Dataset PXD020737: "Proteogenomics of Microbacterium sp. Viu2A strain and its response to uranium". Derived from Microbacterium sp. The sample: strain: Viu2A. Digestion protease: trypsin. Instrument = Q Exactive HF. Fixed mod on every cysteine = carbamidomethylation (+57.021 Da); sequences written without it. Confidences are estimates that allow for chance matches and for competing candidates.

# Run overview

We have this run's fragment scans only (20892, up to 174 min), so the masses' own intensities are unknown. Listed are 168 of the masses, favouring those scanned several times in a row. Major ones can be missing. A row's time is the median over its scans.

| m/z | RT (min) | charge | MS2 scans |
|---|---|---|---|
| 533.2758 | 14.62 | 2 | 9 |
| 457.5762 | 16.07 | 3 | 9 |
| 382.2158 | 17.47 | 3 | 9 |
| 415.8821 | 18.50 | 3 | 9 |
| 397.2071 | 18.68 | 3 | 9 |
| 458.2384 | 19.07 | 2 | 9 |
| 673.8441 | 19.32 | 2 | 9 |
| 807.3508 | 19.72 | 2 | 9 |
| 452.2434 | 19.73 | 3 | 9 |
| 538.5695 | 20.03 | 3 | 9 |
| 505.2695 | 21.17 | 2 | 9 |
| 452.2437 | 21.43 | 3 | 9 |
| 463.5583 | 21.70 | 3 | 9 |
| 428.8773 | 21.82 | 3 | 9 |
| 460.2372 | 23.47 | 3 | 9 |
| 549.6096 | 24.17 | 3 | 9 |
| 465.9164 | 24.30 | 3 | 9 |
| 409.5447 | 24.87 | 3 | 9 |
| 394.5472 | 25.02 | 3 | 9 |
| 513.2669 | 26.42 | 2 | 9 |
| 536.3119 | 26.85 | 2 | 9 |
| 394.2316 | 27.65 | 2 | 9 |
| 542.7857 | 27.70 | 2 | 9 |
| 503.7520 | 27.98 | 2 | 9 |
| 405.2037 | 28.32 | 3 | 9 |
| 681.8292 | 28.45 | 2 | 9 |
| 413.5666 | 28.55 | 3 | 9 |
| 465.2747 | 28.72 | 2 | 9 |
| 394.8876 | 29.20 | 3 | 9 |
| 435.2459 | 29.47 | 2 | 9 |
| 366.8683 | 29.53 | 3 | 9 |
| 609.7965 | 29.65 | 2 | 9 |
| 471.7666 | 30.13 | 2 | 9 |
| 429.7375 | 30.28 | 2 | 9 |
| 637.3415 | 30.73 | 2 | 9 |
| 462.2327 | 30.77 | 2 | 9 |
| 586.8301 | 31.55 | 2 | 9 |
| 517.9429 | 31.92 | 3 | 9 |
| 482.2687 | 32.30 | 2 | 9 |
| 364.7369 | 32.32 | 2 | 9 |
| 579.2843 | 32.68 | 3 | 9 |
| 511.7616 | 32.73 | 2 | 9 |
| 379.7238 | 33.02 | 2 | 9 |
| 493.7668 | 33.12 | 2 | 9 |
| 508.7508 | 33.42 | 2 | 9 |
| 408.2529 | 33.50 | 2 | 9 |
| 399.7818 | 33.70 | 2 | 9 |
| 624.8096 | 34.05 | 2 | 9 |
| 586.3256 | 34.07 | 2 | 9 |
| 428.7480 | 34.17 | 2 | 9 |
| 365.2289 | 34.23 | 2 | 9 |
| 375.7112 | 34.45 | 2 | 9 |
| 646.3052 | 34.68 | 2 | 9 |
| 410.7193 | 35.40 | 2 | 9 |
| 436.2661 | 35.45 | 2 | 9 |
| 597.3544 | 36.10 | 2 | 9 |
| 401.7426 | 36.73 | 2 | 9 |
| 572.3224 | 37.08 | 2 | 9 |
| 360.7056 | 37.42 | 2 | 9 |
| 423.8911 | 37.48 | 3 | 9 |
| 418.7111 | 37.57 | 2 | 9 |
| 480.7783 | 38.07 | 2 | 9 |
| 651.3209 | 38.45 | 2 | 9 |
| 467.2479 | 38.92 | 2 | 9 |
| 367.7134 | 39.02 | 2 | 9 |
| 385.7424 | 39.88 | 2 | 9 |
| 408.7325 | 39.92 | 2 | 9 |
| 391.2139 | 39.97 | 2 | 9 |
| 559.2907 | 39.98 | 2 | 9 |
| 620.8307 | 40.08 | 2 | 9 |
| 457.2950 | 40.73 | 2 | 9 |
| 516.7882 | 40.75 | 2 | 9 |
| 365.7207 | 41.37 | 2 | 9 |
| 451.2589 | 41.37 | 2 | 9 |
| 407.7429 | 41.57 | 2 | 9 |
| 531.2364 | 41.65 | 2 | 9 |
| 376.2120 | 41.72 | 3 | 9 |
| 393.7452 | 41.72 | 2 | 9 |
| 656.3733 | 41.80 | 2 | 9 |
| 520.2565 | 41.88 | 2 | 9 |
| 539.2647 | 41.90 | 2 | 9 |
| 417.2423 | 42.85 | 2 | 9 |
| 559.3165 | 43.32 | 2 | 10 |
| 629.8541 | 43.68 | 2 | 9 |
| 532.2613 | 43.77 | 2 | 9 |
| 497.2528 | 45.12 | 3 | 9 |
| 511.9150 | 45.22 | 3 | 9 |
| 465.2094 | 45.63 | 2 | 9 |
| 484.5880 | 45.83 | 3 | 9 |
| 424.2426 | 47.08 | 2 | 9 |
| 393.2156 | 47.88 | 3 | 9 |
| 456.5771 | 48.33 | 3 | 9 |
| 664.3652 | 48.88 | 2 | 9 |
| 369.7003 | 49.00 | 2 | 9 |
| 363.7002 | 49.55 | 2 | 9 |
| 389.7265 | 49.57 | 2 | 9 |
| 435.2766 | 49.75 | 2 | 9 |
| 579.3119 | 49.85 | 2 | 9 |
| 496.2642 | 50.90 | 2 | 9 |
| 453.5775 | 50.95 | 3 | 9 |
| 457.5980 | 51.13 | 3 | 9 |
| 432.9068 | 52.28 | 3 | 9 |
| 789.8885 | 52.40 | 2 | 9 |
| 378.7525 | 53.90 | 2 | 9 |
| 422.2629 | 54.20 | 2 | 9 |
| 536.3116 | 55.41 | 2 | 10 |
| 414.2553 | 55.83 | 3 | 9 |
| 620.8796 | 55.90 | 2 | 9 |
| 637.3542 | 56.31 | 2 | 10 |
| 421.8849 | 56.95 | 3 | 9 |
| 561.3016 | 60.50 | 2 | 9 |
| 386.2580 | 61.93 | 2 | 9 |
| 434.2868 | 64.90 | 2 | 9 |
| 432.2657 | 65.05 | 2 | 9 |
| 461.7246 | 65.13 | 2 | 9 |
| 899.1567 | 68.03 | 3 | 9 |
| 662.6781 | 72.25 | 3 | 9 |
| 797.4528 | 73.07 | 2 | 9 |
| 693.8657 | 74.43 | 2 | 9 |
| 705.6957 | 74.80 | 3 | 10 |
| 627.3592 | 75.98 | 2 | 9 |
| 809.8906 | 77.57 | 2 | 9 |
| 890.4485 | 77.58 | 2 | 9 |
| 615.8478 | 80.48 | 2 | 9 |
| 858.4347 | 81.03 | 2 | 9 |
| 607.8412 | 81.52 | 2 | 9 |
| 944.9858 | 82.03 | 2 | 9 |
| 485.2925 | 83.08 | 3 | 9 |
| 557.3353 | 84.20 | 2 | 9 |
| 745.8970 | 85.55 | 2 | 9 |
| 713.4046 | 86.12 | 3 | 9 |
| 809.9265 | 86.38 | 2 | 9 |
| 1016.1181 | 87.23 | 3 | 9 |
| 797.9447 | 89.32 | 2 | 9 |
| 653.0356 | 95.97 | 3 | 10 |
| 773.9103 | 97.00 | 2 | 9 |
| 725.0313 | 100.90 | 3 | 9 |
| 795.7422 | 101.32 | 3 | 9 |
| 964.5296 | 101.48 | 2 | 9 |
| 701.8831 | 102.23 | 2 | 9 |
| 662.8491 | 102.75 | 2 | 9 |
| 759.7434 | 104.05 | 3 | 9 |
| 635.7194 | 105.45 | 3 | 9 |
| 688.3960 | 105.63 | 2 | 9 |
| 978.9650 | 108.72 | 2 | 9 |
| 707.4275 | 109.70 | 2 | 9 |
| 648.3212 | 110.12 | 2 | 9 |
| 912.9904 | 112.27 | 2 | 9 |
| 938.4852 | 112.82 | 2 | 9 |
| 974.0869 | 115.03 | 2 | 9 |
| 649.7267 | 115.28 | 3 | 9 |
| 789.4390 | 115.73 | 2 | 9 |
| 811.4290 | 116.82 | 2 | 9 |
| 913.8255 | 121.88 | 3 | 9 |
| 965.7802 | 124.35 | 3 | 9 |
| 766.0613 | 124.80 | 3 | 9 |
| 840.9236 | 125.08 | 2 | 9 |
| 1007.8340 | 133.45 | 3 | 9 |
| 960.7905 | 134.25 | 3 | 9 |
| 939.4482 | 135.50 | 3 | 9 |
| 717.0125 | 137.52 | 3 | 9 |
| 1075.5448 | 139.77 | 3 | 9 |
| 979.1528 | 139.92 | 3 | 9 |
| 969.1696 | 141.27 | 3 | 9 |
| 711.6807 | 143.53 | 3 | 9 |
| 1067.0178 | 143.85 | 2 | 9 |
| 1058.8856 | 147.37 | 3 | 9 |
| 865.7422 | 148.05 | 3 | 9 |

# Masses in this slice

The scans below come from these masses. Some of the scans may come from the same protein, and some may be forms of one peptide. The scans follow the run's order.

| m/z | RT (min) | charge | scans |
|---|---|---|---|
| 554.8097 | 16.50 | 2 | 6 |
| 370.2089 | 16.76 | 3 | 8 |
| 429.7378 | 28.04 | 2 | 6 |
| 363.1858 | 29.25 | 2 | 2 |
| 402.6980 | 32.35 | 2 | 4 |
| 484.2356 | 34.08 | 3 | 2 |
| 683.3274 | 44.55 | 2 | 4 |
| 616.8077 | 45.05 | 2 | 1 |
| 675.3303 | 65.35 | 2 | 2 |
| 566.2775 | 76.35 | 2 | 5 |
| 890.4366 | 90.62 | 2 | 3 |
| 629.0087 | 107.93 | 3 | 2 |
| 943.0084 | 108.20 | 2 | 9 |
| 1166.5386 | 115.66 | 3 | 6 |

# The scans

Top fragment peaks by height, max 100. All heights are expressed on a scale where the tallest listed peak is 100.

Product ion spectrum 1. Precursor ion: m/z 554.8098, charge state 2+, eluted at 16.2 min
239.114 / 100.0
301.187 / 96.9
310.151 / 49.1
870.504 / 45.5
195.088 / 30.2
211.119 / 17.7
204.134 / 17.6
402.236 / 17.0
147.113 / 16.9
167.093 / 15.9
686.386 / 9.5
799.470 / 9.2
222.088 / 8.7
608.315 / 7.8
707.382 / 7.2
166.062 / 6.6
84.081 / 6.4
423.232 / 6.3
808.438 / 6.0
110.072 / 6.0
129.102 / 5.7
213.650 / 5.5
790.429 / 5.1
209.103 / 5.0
Suggested sequence: THAIGQVTPGK (confidence 99%)
Protein: 30S ribosomal protein S1 (rpsA, A0ACD4B9M4, Microbacterium maritypicum)
Ions assigned: 147.113 y1; 204.134 y2; 301.187 y3; 402.236 y4; 686.386 y7; 799.470 y8; 870.504 y9; 239.114 b2; 310.151 b3; 423.232 b4; 608.315 b6; 707.382 b7; 808.438 b8; 129.102 y1-H2O; 790.429 b8-H2O; 211.119 a2; 209.103 internal-HA; 84.081 imm. K-NH3; 110.072 imm. H

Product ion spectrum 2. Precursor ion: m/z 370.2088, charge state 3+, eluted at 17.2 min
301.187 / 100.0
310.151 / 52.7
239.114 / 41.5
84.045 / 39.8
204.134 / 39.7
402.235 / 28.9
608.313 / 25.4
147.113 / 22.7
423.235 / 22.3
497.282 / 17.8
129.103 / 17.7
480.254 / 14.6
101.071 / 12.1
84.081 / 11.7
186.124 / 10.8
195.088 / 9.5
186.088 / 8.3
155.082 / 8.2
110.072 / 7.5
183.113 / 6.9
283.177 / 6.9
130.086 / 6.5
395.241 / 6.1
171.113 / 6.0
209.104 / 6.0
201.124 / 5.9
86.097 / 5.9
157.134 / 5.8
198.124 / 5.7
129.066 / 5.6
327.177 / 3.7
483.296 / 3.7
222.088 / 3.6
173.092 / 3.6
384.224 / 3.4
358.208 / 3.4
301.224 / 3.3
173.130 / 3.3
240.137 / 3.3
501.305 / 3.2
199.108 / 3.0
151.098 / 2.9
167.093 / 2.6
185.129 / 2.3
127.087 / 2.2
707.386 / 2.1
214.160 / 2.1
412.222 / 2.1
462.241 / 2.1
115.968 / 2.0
The same neutral mass as scan 1, in a different charge state. Recurring here: that scan's b3, b4, b6, b7, y1, y2, y3 and y4.
Suggested sequence: THAIGQVTPGK (confidence 99%)
Protein: 30S ribosomal protein S1 (rpsA, A0ACD4B9M4, Microbacterium maritypicum)
Ions assigned: 147.113 y1; 204.134 y2; 301.187 y3; 151.098 y3^2; 402.235 y4; 501.305 y5; 239.114 b2; 310.151 b3; 423.235 b4; 480.254 b5; 608.313 b6; 707.386 b7; 129.103 y1-H2O; 130.086 y1-NH3; 186.124 y2-H2O; 283.177 y3-H2O; 384.224 y4-H2O; 483.296 y5-H2O; 395.241 a4; 127.087 internal-PG-CO; 155.082 internal-PG; 157.134 internal-AI-CO; 171.113 internal-IG; 173.130 internal-VT-CO; 183.113 internal-VT-H2O; 185.129 internal-AI; 186.088 internal-GQ; 199.108 internal-TP; 201.124 internal-VT; 209.104 internal-HA; 84.045 imm. Q-NH3; 84.081 imm. K-NH3; 86.097 imm. L/I; 101.071 imm. Q; 110.072 imm. H

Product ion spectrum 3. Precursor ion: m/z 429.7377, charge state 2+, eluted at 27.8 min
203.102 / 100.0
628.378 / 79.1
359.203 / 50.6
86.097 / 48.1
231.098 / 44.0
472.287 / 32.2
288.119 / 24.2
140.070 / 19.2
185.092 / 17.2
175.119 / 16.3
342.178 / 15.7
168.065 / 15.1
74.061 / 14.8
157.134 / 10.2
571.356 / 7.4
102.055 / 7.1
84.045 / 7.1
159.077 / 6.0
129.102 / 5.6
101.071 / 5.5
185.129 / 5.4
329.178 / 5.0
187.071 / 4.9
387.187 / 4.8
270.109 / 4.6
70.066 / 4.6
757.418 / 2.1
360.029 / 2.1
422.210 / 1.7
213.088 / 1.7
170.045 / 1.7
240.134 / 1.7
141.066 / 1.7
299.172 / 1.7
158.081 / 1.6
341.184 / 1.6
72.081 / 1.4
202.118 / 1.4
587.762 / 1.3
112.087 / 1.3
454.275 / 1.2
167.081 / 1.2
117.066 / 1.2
Suggested sequence: TEGVIPSR (confidence 99%)
Protein: 30S ribosomal protein S1 (rpsA, A0ACD4B9M4, Microbacterium maritypicum)
Ions assigned: 175.119 y1; 359.203 y3; 472.287 y4; 571.356 y5; 628.378 y6; 757.418 y7; 231.098 b2; 288.119 b3; 387.187 b4; 342.178 y3-NH3; 454.275 y4-H2O; 213.088 b2-H2O; 270.109 b3-H2O; 74.061 a1; 203.102 a2; 159.077 internal-EG-CO; 167.081 internal-PS-H2O; 185.092 internal-PS; 187.071 internal-EG; 70.066 imm. P; 72.081 imm. V; 84.045 imm. E-H2O; 86.097 imm. L/I; 102.055 imm. E; 112.087 imm. R-NH3

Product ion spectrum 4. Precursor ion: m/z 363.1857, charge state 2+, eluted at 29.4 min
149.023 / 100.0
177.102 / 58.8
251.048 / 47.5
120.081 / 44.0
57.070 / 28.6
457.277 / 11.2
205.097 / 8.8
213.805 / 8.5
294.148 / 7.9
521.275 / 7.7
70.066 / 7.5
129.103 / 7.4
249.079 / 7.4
Suggested sequence: GFAGVM(+15.99)K (confidence 90%)
Protein: Large ribosomal subunit protein uL3 (rplC, A0AAJ5V914, Microbacterium maritypicum)
Ions assigned: 294.148 y2; 521.275 y5; 205.097 b2; 129.103 y1-H2O; 457.277 y5-CH4SO; 177.102 a2; 120.081 imm. F

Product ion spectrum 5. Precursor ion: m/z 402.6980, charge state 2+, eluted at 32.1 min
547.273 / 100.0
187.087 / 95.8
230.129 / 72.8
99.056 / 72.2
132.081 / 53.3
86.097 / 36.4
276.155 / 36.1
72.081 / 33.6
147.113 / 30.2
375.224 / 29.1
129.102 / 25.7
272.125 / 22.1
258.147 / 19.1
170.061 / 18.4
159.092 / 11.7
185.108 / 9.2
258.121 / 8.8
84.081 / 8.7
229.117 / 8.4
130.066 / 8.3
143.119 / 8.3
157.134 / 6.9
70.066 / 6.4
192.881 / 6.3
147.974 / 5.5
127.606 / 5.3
Suggested sequence: AWGDVEK (confidence 95%)
Protein: 30S ribosomal protein S1 (rpsA, A0ACD4B9M4, Microbacterium maritypicum)
Ions assigned: 147.113 y1; 276.155 y2; 375.224 y3; 547.273 y5; 258.121 b2; 129.102 y1-H2O; 258.147 y2-H2O; 230.129 a2; 229.117 internal-VE; 272.125 internal-GDV; 72.081 imm. V; 84.081 imm. K-NH3; 159.092 imm. W

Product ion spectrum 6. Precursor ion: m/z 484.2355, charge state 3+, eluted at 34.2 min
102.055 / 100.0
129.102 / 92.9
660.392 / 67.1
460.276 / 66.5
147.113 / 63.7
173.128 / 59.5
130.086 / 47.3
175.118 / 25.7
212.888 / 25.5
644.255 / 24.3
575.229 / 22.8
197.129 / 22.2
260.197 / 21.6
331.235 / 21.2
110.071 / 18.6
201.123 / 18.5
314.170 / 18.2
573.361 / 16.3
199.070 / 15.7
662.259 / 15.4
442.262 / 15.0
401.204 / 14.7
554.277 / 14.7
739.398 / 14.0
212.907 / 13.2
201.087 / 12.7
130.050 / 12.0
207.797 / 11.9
Suggested sequence: KSEDDSESIEALK (confidence 99%)
Protein: dUTPase (MLI01_19680, A0A4Y4BB40, Microbacterium maritypicum)
Ions assigned: 147.113 y1; 260.197 y2; 331.235 y3; 460.276 y4; 573.361 y5; 660.392 y6; 575.229 b5; 662.259 b6; 129.102 y1-H2O; 130.086 y1-NH3; 442.262 y4-H2O; 644.255 b6-H2O; 173.128 internal-SI-CO; 201.087 internal-EA; 201.123 internal-SI; 314.170 internal-IEA; 401.204 internal-SIEA; 102.055 imm. E

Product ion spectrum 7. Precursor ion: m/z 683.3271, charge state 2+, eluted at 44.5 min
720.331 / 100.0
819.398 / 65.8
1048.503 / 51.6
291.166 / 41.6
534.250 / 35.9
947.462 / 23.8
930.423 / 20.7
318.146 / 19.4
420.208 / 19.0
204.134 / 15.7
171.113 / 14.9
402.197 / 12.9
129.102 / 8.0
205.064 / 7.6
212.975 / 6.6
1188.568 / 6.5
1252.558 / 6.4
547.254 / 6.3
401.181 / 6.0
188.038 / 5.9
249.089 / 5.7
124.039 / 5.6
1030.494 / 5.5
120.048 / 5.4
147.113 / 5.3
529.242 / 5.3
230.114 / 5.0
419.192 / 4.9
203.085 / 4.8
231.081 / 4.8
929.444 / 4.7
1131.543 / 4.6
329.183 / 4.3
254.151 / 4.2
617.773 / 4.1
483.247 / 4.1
Suggested sequence: LGM(+15.99)TQVWNESGK (confidence 99%)
Protein: Large ribosomal subunit protein uL3 (rplC, A0AAJ5V914, Microbacterium maritypicum)
Ions assigned: 147.113 y1; 204.134 y2; 291.166 y3; 420.208 y4; 534.250 y5; 720.331 y6; 819.398 y7; 947.462 y8; 1048.503 y9; 1252.558 y11; 171.113 b2; 318.146 b3; 419.192 b4; 547.254 b5; 129.102 y1-H2O; 402.197 y4-H2O; 929.444 y8-H2O; 930.423 y8-NH3; 1030.494 y9-H2O; 1131.543 y10-CH4SO; 1188.568 y11-CH4SO; 617.773 y11-H2O^2; 254.151 b3-CH4SO; 401.181 b4-H2O; 529.242 b5-H2O; 205.064 internal-GM(+15.99); 230.114 internal-TQ; 231.081 internal-M(+15.99)T-H2O; 249.089 internal-M(+15.99)T; 329.183 internal-TQV

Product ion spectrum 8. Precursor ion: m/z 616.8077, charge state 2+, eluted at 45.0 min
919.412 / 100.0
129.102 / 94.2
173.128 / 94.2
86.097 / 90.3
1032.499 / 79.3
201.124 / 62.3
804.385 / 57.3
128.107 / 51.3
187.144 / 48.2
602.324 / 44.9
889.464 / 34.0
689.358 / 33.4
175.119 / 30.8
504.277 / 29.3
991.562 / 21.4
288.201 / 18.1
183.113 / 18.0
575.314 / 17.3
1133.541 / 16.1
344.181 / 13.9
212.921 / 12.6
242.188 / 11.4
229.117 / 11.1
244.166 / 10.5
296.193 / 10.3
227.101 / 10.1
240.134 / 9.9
Suggested sequence: VTLDDNASEIR (confidence 99%)
Protein: Succinate--CoA ligase [ADP-forming] subunit beta (sucC, A0AAD3X1V0, Microbacterium maritypicum)
Ions assigned: 175.119 y1; 288.201 y2; 504.277 y4; 575.314 y5; 689.358 y6; 804.385 y7; 919.412 y8; 1032.499 y9; 1133.541 y10; 201.124 b2; 183.113 b2-H2O; 173.128 a2; 229.117 internal-LD; 86.097 imm. L/I

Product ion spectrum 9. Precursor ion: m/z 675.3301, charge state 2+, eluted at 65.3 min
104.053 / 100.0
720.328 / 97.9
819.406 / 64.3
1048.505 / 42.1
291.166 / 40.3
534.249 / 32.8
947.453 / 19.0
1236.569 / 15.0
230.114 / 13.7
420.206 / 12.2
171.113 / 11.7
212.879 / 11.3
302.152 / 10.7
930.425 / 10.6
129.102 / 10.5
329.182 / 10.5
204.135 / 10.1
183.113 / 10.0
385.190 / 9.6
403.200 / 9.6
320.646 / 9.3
Relative to scan 7, the neutral mass is about 15.99 Da lighter. Shared peaks include scan 7's y2, y3, y4, y5, y6, y7, y8 and y9. Moved by the same mass: that scan's b3 to 302.152, b4 to 403.200, y11 to 1236.569.
Suggested sequence: LGMTQVWNESGK (confidence 99%)
Protein: Large ribosomal subunit protein uL3 (rplC, A0AAJ5V914, Microbacterium maritypicum)
Ions assigned: 204.135 y2; 291.166 y3; 420.206 y4; 534.249 y5; 720.328 y6; 819.406 y7; 947.453 y8; 1048.505 y9; 1236.569 y11; 171.113 b2; 302.152 b3; 403.200 b4; 129.102 y1-H2O; 930.425 y8-NH3; 385.190 b4-H2O; 230.114 internal-TQ; 329.182 internal-TQV; 104.053 imm. M

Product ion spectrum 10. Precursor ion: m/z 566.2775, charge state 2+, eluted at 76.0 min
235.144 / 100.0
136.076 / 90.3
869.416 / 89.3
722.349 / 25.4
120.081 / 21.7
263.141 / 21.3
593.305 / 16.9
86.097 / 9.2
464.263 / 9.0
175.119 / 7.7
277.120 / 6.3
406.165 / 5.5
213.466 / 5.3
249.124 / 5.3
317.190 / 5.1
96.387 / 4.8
Suggested sequence: YVFEEFAAR (confidence 99%)
Protein: Dehydrogenase (MLI01_18460, A0A4Y4B5A4, Microbacterium maritypicum)
Ions assigned: 175.119 y1; 464.263 y4; 593.305 y5; 722.349 y6; 869.416 y7; 263.141 b2; 235.144 a2; 249.124 internal-FE-CO; 277.120 internal-FE; 406.165 internal-FEE; 120.081 imm. F; 136.076 imm. Y

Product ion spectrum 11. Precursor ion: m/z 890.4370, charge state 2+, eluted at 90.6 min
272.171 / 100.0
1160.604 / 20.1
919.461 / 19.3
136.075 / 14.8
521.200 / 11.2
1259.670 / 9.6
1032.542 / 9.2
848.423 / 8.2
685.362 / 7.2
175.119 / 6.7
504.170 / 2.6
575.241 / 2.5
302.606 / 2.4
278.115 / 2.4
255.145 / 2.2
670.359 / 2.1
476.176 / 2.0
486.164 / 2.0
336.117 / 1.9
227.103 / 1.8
Suggested sequence: DGYNAVQIAYGQIDPR (confidence 99%)
Protein: Large ribosomal subunit protein uL3 (rplC, A0AAJ5V914, Microbacterium maritypicum)
Ions assigned: 175.119 y1; 272.171 y2; 685.362 y6; 848.423 y7; 919.461 y8; 1032.542 y9; 1160.604 y10; 1259.670 y11; 336.117 b3; 521.200 b5; 255.145 y2-NH3; 504.170 b5-NH3; 278.115 internal-YN; 136.075 imm. Y

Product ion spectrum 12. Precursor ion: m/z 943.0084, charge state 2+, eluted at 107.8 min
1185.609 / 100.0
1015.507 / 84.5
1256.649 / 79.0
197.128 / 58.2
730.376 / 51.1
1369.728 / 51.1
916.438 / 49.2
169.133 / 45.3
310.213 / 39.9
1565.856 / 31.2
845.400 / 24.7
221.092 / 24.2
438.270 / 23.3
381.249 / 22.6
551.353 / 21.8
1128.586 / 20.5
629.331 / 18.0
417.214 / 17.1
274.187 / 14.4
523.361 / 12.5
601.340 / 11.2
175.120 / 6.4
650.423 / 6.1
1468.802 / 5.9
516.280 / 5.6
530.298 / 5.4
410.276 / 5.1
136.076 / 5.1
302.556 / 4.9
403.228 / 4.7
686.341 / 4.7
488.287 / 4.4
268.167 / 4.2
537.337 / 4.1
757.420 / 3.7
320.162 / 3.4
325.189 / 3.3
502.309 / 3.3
Suggested sequence: YGVPVLAGIVADTPEEVR (confidence 99%)
Protein: Succinate--CoA ligase [ADP-forming] subunit beta (sucC, A0AAD3X1V0, Microbacterium maritypicum)
Ions assigned: 175.120 y1; 274.187 y2; 403.228 y3; 629.331 y5; 730.376 y6; 845.400 y7; 916.438 y8; 1015.507 y9; 1128.586 y10; 1185.609 y11; 1256.649 y12; 1369.728 y13; 1468.802 y14; 1565.856 y15; 221.092 b2; 320.162 b3; 417.214 b4; 516.280 b5; 757.420 b8; 488.287 a5; 169.133 internal-VP-CO; 197.128 internal-VP; 310.213 internal-PVL; 381.249 internal-PVLA; 438.270 internal-PVLAG; 551.353 internal-PVLAGI; 136.076 imm. Y

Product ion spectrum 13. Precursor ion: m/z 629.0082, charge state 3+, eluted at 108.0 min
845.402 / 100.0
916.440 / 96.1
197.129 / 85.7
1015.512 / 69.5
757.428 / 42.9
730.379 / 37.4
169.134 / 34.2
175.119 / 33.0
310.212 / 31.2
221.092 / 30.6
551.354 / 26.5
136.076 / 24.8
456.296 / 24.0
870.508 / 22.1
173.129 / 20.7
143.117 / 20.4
The same neutral mass as scan 12, at another charge and at about the same time. The peaks in common include that scan's b2, b8, y1, y6, y7, y8 and y9.
Suggested sequence: YGVPVLAGIVADTPEEVR (confidence 90%)
Protein: Succinate--CoA ligase [ADP-forming] subunit beta (sucC, A0AAD3X1V0, Microbacterium maritypicum)
Ions assigned: 175.119 y1; 730.379 y6; 845.402 y7; 916.440 y8; 1015.512 y9; 221.092 b2; 757.428 b8; 870.508 b9; 169.134 internal-VP-CO; 197.129 internal-VP; 310.212 internal-PVL; 551.354 internal-PVLAGI; 136.076 imm. Y

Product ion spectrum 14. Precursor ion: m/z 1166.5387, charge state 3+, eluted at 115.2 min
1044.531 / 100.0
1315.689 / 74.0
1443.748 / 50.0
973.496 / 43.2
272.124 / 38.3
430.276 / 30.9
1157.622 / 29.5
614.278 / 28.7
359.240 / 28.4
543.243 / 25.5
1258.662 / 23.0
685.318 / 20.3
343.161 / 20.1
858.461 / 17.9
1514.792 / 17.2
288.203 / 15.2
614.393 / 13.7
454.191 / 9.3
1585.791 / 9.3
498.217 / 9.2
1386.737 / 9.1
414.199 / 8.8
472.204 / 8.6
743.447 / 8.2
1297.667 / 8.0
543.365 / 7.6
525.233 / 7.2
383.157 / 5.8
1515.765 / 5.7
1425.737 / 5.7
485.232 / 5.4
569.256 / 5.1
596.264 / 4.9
Suggested sequence: AAEAEAAAGDDFGGQSFTSEAAGAGTLADDEALAALR (confidence 99%)
Protein: 30S ribosomal protein S1 (rpsA, A0ACD4B9M4, Microbacterium maritypicum)
Ions assigned: 288.203 y2; 359.240 y3; 430.276 y4; 543.365 y5; 614.393 y6; 743.447 y7; 858.461 y8; 973.496 y9; 1044.531 y10; 1157.622 y11; 1258.662 y12; 1315.689 y13; 1386.737 y14; 1443.748 y15; 1514.792 y16; 1585.791 y17; 272.124 b3; 343.161 b4; 472.204 b5; 543.243 b6; 614.278 b7; 685.318 b8; 1297.667 y13-H2O; 1425.737 y15-H2O; 454.191 b5-H2O; 525.233 b6-H2O; 596.264 b7-H2O

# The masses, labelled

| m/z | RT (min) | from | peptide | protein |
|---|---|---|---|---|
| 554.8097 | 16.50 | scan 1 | THAIGQVTPGK | rpsA |
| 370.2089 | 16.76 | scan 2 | THAIGQVTPGK | rpsA |
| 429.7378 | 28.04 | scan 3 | TEGVIPSR | rpsA |
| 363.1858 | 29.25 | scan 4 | GFAGVM(+15.99)K | rplC |
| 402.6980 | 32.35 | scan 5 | AWGDVEK | rpsA |
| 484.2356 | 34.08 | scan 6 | KSEDDSESIEALK | dUTPase (A0A4Y4BB40) |
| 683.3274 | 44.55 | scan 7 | LGM(+15.99)TQVWNESGK | rplC |
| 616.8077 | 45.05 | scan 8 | VTLDDNASEIR | sucC |
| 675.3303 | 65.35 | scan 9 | LGMTQVWNESGK | rplC |
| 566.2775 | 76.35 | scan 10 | YVFEEFAAR | Dehydrogenase (A0A4Y4B5A4) |
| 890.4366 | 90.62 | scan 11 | DGYNAVQIAYGQIDPR | rplC |
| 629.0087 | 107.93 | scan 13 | YGVPVLAGIVADTPEEVR | sucC |
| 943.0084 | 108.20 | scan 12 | YGVPVLAGIVADTPEEVR | sucC |
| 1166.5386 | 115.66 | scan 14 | AAEAEAAAGDDFGGQSFTSEAAGAGTLADDEALAALR | rpsA |

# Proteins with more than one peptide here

- Scans 1, 2, 3, 5 and 14: 4 peptides of 30S ribosomal protein S1 (rpsA, A0ACD4B9M4, Microbacterium maritypicum). These scans cover residues 61-68, 114-120, 292-302 and 440-476 of its 484 residues.
- Scans 4, 7, 9 and 11: 3 peptides of Large ribosomal subunit protein uL3 (rplC, A0AAJ5V914, Microbacterium maritypicum). These scans cover residues 17-28, 51-66 and 126-132 of its 219 residues.
- Scans 8, 12 and 13: 2 peptides of Succinate--CoA ligase [ADP-forming] subunit beta (sucC, A0AAD3X1V0, Microbacterium maritypicum). These scans cover residues 15-32 and 208-218 of its 388 residues.